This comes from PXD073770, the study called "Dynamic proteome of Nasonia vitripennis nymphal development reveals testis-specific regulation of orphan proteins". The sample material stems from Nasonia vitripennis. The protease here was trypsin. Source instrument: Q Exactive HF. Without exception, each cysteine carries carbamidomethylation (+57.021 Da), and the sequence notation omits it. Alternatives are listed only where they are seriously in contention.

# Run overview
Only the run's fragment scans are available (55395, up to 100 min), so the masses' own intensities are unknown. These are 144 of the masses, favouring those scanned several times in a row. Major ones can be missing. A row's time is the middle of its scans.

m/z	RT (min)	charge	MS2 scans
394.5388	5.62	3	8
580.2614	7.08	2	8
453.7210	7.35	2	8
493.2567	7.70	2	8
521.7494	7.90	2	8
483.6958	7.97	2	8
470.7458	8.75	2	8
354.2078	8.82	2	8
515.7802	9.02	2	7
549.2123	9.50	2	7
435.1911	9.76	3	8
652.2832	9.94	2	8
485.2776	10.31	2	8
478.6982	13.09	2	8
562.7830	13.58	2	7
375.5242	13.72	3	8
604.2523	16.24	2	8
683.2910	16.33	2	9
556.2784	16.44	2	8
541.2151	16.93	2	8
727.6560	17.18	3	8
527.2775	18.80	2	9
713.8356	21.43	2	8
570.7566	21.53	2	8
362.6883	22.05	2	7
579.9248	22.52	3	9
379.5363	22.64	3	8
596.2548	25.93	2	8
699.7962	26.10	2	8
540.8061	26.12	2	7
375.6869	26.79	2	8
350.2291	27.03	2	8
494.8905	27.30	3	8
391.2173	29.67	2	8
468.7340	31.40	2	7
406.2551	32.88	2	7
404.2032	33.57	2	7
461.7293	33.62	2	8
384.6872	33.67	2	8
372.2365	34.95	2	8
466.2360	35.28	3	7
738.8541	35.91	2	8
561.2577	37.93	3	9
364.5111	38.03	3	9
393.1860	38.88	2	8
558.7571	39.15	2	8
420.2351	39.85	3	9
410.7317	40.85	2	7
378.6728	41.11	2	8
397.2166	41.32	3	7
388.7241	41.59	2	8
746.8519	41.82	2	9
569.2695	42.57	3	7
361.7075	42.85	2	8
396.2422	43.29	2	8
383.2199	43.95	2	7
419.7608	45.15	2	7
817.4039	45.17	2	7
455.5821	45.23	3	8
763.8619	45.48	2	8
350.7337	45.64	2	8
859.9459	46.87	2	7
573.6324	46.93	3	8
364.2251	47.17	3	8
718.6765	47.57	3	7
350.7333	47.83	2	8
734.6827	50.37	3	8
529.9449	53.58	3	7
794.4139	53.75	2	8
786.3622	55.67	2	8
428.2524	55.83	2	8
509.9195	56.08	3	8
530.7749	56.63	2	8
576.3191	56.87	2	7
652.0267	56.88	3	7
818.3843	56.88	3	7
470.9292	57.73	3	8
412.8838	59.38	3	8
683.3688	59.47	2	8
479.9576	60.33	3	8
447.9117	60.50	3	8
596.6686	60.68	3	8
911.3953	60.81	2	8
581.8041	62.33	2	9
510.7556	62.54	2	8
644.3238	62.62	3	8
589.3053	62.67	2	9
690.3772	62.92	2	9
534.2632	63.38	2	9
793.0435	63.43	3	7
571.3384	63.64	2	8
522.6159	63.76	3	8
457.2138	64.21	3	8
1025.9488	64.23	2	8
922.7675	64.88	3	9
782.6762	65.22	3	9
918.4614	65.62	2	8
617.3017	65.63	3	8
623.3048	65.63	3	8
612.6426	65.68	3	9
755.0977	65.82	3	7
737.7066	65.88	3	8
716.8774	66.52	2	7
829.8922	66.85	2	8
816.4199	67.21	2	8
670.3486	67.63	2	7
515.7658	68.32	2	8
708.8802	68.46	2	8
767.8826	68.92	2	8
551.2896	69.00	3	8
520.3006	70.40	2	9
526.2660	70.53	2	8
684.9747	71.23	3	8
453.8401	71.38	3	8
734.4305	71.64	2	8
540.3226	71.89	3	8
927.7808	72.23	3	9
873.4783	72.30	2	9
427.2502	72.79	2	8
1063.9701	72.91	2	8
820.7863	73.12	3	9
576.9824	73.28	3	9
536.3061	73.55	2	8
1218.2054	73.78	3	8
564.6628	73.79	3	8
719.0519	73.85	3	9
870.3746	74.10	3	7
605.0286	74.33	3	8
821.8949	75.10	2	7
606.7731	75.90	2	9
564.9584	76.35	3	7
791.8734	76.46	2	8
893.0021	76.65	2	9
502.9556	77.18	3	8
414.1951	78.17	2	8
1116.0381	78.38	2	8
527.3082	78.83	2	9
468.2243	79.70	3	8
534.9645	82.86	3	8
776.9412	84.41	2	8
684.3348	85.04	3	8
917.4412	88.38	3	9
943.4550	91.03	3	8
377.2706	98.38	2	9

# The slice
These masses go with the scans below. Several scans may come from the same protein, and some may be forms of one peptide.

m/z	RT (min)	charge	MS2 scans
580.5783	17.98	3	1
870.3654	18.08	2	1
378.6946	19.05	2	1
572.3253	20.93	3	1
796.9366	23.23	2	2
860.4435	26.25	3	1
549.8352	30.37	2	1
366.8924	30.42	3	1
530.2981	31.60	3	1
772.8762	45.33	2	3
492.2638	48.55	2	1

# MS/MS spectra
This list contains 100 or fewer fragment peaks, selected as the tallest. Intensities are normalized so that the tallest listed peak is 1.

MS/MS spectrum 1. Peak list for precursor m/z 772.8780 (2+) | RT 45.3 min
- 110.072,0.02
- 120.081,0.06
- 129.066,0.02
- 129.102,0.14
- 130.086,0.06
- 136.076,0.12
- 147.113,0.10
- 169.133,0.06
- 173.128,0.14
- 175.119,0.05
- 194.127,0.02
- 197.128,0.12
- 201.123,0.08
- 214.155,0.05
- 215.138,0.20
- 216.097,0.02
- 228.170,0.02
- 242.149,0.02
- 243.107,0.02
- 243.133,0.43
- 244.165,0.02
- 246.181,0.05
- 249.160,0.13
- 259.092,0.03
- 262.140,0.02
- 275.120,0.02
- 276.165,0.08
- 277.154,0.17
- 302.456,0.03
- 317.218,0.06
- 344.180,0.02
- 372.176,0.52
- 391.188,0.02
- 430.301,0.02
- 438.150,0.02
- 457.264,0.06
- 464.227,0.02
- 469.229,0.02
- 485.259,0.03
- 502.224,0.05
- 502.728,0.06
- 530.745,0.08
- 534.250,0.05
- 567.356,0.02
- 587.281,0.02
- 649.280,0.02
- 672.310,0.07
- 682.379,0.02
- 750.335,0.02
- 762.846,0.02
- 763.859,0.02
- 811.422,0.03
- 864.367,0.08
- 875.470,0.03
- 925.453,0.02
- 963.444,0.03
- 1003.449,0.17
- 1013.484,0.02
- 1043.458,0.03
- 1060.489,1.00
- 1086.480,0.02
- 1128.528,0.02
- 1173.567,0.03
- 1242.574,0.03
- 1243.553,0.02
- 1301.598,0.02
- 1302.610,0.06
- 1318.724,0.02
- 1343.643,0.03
Proposed peptide: LEEIPVNTDEETR
Certainty: almost certain, 99%
Fragment assignments:
m/z 175.119: y1
m/z 276.165: y2
m/z 534.250: y4
m/z 649.280: y5
m/z 750.335: y6
m/z 864.367: y7
m/z 963.444: y8
m/z 1060.489: y9
m/z 530.745: y9^2
m/z 1173.567: y10
m/z 587.281: y10^2
m/z 1302.610: y11
m/z 243.133: b2
m/z 372.176: b3
m/z 485.259: b4
m/z 1043.458: y9-NH3
m/z 215.138: a2
m/z 344.180: a3
m/z 457.264: a4
m/z 763.859: prec-H2O^2
m/z 169.133: int(PV-CO)
m/z 197.128: int(PV)
m/z 216.097: int(NT)
m/z 259.092: int(EE)
m/z 469.229: int(EEIP)

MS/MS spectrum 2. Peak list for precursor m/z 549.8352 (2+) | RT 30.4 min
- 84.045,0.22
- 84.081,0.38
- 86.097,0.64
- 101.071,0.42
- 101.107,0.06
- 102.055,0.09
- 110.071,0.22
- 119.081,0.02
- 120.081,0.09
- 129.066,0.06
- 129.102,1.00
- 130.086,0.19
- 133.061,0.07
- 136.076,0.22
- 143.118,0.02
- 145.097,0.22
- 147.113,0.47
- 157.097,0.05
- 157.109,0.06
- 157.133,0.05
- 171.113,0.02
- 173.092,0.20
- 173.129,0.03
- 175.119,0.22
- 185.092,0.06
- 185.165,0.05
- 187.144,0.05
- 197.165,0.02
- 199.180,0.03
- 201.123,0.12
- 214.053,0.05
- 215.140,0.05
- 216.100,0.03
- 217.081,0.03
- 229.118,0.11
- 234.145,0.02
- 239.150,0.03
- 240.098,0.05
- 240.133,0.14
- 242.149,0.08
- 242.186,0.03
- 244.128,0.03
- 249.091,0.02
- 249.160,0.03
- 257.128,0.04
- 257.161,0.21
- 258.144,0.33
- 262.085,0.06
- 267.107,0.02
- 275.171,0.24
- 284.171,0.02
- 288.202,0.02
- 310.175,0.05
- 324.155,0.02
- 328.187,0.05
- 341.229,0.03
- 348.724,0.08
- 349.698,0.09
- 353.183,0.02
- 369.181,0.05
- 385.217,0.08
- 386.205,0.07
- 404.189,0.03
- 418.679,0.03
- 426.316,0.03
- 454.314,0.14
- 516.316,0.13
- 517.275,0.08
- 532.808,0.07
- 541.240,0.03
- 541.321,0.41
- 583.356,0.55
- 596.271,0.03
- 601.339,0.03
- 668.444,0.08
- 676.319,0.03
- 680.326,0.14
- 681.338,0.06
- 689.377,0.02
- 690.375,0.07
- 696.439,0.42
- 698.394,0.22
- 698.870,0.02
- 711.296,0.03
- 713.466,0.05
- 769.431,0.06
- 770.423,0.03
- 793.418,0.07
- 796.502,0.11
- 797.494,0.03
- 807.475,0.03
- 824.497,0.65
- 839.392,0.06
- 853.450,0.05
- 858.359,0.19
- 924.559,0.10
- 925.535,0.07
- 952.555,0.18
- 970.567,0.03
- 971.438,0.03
Proposed peptide: RALIELQQK
Certainty: almost certain, 99%
Fragment assignments:
m/z 147.113: y1
m/z 275.171: y2
m/z 516.316: y4
m/z 341.229: b3
m/z 454.314: b4
m/z 583.356: b5
m/z 696.439: b6
m/z 348.724: b6^2
m/z 824.497: b7
m/z 952.555: b8
m/z 129.102: y1-H2O
m/z 130.086: y1-NH3
m/z 257.161: y2-H2O
m/z 258.144: y2-NH3
m/z 385.217: y3-H2O
m/z 386.205: y3-NH3
m/z 925.535: y8-NH3
m/z 807.475: b7-NH3
m/z 426.316: a4
m/z 668.444: a6
m/z 796.502: a7
m/z 924.559: a8
m/z 541.321: prec-NH3^2
m/z 84.045: imm E-H2O
m/z 84.081: imm K-NH3
m/z 86.097: imm L/I
m/z 101.071: imm Q
m/z 101.107: imm K
m/z 102.055: imm E

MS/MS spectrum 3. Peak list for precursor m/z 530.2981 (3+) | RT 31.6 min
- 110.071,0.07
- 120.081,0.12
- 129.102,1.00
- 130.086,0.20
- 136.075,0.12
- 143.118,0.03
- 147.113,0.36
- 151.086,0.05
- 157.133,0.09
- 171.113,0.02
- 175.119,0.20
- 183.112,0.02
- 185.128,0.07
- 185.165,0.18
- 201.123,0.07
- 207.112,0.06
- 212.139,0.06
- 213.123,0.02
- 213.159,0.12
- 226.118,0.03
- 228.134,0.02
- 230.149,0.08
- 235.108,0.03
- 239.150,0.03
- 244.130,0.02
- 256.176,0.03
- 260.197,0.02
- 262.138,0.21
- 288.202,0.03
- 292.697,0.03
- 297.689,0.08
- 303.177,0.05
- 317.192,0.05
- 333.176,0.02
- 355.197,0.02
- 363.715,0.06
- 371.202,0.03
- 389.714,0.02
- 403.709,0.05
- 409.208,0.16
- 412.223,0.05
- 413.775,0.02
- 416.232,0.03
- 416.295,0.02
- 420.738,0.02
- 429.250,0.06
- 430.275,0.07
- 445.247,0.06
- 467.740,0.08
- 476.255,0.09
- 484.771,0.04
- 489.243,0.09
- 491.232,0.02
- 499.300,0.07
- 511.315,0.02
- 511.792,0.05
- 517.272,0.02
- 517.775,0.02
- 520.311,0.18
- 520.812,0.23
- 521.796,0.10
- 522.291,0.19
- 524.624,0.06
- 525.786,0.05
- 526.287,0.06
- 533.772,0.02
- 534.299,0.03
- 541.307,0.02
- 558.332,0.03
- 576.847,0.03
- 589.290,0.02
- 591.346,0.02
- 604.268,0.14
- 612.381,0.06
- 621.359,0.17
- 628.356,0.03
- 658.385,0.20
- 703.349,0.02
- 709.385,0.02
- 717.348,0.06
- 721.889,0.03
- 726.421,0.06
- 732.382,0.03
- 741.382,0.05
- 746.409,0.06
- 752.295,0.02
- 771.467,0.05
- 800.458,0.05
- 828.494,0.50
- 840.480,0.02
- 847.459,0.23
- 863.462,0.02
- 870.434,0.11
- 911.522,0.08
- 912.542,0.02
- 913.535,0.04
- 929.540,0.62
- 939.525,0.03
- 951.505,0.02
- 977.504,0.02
Proposed peptide: VRDKLNNQVLFDK
Certainty: almost certain, 99%
Fragment assignments:
m/z 147.113: y1
m/z 262.138: y2
m/z 409.208: y3
m/z 522.291: y4
m/z 621.359: y5
m/z 863.462: y7
m/z 977.504: y8
m/z 256.176: b2
m/z 371.202: b3
m/z 499.300: b4
m/z 612.381: b5
m/z 726.421: b6
m/z 363.715: b6^2
m/z 420.738: b7^2
m/z 484.771: b8^2
m/z 534.299: b9^2
m/z 721.889: b12^2
m/z 129.102: y1-H2O
m/z 130.086: y1-NH3
m/z 244.130: y2-H2O
m/z 239.150: b2-NH3
m/z 120.081: b2-NH3^2
m/z 297.689: b5-H2O^2
m/z 412.223: b7-NH3^2
m/z 951.505: b8-NH3
m/z 476.255: b8-NH3^2
m/z 525.786: b9-NH3^2
m/z 524.624: prec-NH3^3
m/z 526.287: b9-NH3^2 13C

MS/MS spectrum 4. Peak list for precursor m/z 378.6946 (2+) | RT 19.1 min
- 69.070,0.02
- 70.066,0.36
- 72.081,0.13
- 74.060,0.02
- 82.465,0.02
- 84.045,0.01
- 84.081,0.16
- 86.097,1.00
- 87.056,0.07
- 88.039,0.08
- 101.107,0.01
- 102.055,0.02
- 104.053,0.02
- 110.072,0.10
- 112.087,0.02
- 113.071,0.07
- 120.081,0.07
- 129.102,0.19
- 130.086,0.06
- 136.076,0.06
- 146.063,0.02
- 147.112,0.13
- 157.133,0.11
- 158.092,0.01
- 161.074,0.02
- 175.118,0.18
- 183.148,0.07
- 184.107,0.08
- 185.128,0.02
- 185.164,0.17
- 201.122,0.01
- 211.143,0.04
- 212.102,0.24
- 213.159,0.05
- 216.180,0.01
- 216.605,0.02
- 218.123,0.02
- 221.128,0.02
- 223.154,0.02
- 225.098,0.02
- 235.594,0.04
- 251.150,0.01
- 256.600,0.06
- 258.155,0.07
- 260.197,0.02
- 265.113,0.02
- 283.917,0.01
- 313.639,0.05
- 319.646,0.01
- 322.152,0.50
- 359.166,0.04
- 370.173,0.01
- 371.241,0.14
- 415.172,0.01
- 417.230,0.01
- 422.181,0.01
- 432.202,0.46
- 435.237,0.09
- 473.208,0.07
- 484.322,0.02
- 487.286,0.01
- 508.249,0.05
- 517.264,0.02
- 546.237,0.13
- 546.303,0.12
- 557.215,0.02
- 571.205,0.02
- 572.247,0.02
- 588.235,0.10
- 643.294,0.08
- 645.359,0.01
Proposed peptide: no confident match

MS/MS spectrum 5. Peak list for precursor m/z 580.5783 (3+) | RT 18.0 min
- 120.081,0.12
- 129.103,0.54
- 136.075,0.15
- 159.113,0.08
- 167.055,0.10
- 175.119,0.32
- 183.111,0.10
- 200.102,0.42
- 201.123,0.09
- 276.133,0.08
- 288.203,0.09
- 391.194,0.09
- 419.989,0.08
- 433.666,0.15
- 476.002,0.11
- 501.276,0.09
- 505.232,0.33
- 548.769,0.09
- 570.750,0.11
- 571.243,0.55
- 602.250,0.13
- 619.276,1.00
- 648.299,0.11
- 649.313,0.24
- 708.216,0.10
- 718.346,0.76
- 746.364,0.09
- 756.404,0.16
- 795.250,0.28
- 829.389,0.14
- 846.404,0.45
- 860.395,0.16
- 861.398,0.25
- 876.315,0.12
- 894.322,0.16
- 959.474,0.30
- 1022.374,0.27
Proposed peptide: SCYHCSVQVNNSER
Certainty: almost certain, 99%
Fragment assignments:
m/z 175.119: y1
m/z 391.194: y3
m/z 505.232: y4
m/z 619.276: y5
m/z 718.346: y6
m/z 846.404: y7
m/z 708.216: b5
m/z 795.250: b6
m/z 894.322: b7
m/z 1022.374: b8
m/z 602.250: y5-NH3
m/z 829.389: y7-NH3
m/z 876.315: b7-H2O
m/z 136.075: imm Y

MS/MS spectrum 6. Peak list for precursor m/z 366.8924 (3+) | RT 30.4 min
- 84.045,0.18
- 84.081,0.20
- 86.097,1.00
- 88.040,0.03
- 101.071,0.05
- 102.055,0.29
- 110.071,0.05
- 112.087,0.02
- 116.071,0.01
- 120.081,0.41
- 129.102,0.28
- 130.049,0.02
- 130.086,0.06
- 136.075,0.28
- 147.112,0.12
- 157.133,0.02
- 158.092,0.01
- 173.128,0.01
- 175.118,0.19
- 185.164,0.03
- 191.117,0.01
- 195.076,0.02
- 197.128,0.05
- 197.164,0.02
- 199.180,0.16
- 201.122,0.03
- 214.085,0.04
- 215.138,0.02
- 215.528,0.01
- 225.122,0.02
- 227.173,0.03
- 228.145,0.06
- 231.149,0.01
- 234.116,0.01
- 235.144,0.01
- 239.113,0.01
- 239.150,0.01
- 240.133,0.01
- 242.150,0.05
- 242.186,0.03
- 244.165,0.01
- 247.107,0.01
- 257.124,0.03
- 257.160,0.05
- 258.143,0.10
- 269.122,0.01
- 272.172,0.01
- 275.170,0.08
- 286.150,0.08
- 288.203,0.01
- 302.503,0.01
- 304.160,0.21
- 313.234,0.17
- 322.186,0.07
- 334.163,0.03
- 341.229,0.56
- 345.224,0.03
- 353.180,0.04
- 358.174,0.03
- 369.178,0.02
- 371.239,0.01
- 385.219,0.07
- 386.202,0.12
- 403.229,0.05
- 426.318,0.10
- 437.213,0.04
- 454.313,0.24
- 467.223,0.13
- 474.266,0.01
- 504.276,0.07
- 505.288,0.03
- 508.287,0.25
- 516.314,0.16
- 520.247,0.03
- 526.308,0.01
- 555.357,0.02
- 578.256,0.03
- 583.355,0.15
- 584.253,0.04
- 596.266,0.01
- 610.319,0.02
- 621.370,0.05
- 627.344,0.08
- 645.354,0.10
The same neutral mass as scan 2, at another charge and at about the same time. Shared peaks include that scan's b3, b4, b5, y1, y2 and y4.
Proposed peptide: RALIELQQK
Certainty: almost certain, 99%
Fragment assignments:
m/z 147.112: y1
m/z 275.170: y2
m/z 403.229: y3
m/z 516.314: y4
m/z 645.354: y5
m/z 228.145: b2
m/z 341.229: b3
m/z 454.313: b4
m/z 583.355: b5
m/z 129.102: y1-H2O
m/z 130.086: y1-NH3
m/z 257.160: y2-H2O
m/z 258.143: y2-NH3
m/z 385.219: y3-H2O
m/z 386.202: y3-NH3
m/z 627.344: y5-H2O
m/z 313.234: a3
m/z 426.318: a4
m/z 555.357: a5
m/z 199.180: int(LI-CO)
m/z 227.173: int(LI)
m/z 242.150: int(LQ)
m/z 257.124: int(QQ)
m/z 84.045: imm E-H2O
m/z 84.081: imm K-NH3
m/z 86.097: imm L/I
m/z 101.071: imm Q
m/z 102.055: imm E
m/z 112.087: imm R-NH3

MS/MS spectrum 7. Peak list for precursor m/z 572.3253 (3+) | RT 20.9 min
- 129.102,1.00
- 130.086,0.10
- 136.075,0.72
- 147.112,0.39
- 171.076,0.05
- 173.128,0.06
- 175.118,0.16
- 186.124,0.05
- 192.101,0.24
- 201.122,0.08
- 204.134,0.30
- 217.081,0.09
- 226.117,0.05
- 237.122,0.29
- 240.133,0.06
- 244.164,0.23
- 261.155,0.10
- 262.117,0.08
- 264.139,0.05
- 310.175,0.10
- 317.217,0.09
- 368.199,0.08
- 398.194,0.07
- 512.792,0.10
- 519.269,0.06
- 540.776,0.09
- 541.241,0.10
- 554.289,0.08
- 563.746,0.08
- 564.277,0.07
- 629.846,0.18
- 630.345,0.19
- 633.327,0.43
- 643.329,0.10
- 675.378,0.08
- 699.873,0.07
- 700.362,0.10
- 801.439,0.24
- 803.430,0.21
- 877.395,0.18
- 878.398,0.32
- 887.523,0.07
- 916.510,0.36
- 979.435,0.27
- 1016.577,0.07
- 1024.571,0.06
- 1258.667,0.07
Proposed peptide: LSQKPHHENTLLLGK
Certainty: almost certain, 99%
Fragment assignments:
m/z 147.112: y1
m/z 204.134: y2
m/z 317.217: y3
m/z 887.523: y8
m/z 1024.571: y9
m/z 512.792: y9^2
m/z 629.846: y11^2
m/z 801.439: y14^2
m/z 201.122: b2
m/z 643.329: b11^2
m/z 699.873: b12^2
m/z 129.102: y1-H2O
m/z 130.086: y1-NH3
m/z 186.124: y2-H2O
m/z 173.128: a2
m/z 630.345: y11^2 13C

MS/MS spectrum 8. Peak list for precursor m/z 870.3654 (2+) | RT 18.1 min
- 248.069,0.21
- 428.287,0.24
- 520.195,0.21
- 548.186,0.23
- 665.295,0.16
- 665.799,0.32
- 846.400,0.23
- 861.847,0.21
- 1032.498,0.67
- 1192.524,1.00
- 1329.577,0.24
Proposed peptide: SCYHCSVQVNNSER
Certainty: highly likely, 90%
Fragment assignments:
m/z 846.400: y7
m/z 1032.498: y9
m/z 1192.524: y10
m/z 1329.577: y11
m/z 665.295: y11^2
m/z 248.069: b2
m/z 548.186: b4
m/z 520.195: a4
m/z 861.847: prec-NH3^2

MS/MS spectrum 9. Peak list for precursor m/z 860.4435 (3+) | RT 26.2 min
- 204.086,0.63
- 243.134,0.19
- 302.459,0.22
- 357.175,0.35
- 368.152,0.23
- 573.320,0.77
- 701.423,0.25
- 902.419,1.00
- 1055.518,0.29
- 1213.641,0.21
Proposed peptide: IENLQQQQQQQQQQQKPELSK
Certainty: highly likely, 90%
Fragment assignments:
m/z 573.320: y5
m/z 701.423: y6
m/z 1213.641: y10
m/z 1055.518: y17^2
m/z 243.134: b2
m/z 357.175: b3

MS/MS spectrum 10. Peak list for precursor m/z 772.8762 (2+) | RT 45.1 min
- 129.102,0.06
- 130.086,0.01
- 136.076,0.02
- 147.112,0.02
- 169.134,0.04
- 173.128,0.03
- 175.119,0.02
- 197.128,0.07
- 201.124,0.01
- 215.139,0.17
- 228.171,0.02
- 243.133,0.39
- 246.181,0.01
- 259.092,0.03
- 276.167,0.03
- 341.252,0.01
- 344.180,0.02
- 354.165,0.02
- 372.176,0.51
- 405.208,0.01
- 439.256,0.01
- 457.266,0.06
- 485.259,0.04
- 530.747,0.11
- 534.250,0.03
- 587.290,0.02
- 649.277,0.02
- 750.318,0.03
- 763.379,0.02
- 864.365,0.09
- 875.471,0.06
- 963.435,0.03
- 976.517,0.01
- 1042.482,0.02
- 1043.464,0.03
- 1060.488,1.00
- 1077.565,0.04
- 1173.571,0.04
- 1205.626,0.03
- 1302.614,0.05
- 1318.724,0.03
Same precursor as scan 1 and at about the same time. Shared peaks include scan 1's y6, y7, y8, y9, y9^2, y10, y10^2 and y11.
Proposed peptide: LEEIPVNTDEETR
Certainty: almost certain, 99%
Fragment assignments:
m/z 175.119: y1
m/z 276.167: y2
m/z 405.208: y3
m/z 534.250: y4
m/z 649.277: y5
m/z 750.318: y6
m/z 864.365: y7
m/z 963.435: y8
m/z 1060.488: y9
m/z 530.747: y9^2
m/z 1173.571: y10
m/z 587.290: y10^2
m/z 1302.614: y11
m/z 243.133: b2
m/z 372.176: b3
m/z 485.259: b4
m/z 1042.482: y9-H2O
m/z 1043.464: y9-NH3
m/z 354.165: b3-H2O
m/z 215.139: a2
m/z 344.180: a3
m/z 457.266: a4
m/z 169.134: int(PV-CO)
m/z 197.128: int(PV)
m/z 259.092: int(EE)
m/z 439.256: int(EIPV)

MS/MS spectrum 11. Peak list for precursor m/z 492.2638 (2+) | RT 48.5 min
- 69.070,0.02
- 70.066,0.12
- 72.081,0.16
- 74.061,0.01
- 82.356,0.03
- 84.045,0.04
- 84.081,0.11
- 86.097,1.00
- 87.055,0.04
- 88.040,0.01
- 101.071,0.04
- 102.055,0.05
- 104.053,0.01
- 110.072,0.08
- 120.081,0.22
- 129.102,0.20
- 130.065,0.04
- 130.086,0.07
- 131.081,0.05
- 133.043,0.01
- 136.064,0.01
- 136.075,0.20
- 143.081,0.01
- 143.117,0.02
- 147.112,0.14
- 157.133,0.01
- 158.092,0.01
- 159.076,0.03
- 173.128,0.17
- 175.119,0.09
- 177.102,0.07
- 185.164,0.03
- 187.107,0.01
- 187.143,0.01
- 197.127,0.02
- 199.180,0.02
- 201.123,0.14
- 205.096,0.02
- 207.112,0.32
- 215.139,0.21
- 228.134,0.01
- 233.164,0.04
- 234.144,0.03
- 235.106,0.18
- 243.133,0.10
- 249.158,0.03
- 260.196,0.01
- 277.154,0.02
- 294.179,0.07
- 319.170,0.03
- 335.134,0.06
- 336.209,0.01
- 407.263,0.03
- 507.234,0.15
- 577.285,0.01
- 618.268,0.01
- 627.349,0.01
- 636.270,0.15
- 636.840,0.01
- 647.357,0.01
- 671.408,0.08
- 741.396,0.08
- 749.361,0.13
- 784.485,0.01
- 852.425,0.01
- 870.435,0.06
Proposed peptide: IENGYLFK
Certainty: almost certain, 99%
Fragment assignments:
m/z 147.112: y1
m/z 294.179: y2
m/z 407.263: y3
m/z 627.349: y5
m/z 741.396: y6
m/z 870.435: y7
m/z 243.133: b2
m/z 129.102: y1-H2O
m/z 130.086: y1-NH3
m/z 277.154: y2-NH3
m/z 852.425: y7-H2O
m/z 215.139: a2
m/z 335.134: int(NGY)
m/z 84.045: imm E-H2O
m/z 84.081: imm K-NH3
m/z 86.097: imm L/I
m/z 87.055: imm N
m/z 102.055: imm E
m/z 120.081: imm F
m/z 136.075: imm Y

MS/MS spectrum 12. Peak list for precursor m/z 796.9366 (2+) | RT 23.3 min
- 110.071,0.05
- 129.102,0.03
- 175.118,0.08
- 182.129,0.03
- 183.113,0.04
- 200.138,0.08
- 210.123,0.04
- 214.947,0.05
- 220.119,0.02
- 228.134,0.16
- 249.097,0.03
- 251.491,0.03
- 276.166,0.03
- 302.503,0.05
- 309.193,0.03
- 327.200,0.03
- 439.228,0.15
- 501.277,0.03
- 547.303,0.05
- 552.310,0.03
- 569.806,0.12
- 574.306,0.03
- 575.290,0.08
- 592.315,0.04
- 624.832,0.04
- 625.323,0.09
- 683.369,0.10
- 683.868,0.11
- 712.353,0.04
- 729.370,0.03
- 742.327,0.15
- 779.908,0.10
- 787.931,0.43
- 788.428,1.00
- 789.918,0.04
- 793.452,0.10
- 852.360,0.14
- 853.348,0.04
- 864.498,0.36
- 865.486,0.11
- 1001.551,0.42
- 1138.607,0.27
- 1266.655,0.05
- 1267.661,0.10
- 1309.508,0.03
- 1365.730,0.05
Proposed peptide: QVVQHHAQLIYTR
Certainty: almost certain, 99%
Fragment assignments:
m/z 175.118: y1
m/z 276.166: y2
m/z 439.228: y3
m/z 552.310: y4
m/z 793.452: y6
m/z 864.498: y7
m/z 1001.551: y8
m/z 501.277: y8^2
m/z 1138.607: y9
m/z 569.806: y9^2
m/z 1266.655: y10
m/z 1365.730: y11
m/z 683.369: y11^2
m/z 228.134: b2
m/z 327.200: b3
m/z 592.315: b5
m/z 729.370: b6
m/z 624.832: y10-H2O^2
m/z 625.323: y10-NH3^2
m/z 210.123: b2-H2O
m/z 309.193: b3-H2O
m/z 574.306: b5-H2O
m/z 575.290: b5-NH3
m/z 712.353: b6-NH3
m/z 200.138: a2
m/z 787.931: prec-H2O^2
m/z 788.428: prec-NH3^2
m/z 110.071: imm H
m/z 683.868: y11^2 13C

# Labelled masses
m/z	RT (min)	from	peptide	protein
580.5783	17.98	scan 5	SCYHCSVQVNNSER	Regulator of microtubule dynamics protein 1 (A0A7M7QQU4)
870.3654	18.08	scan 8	SCYHCSVQVNNSER	Regulator of microtubule dynamics protein 1 (A0A7M7QQU4)
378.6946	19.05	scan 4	unknown	-
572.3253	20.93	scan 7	LSQKPHHENTLLLGK	Regulator of microtubule dynamics protein 1 (A0A7M7QQU4)
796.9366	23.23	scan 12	QVVQHHAQLIYTR	40S ribosomal protein S25 (A0A7M7LIR7)
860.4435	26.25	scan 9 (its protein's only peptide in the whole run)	IENLQQQQQQQQQQQKPELSK	GRIP domain-containing protein (A0A7M7G5U2) (rests on one peptide)
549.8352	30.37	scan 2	RALIELQQK	40S ribosomal protein S25 (A0A7M7LIR7)
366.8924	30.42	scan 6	RALIELQQK	40S ribosomal protein S25 (A0A7M7LIR7)
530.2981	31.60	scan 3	VRDKLNNQVLFDK	40S ribosomal protein S25 (A0A7M7LIR7)
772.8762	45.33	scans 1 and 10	LEEIPVNTDEETR	Regulator of microtubule dynamics protein 1 (A0A7M7QQU4)
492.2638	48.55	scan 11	IENGYLFK	Regulator of microtubule dynamics protein 1 (A0A7M7QQU4)

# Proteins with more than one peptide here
- Scans 1, 5, 7, 8, 10 and 11: 4 peptides of Regulator of microtubule dynamics protein 1 (A0A7M7QQU4). These scans cover residues 182-195, 239-246, 309-323 and 341-353 of its 370 residues.
- Scans 2, 3, 6 and 12: 3 peptides of 40S ribosomal protein S25 (100116025, A0A7M7LIR7). These scans cover residues 39-51, 85-93 and 98-110 of its 119 residues.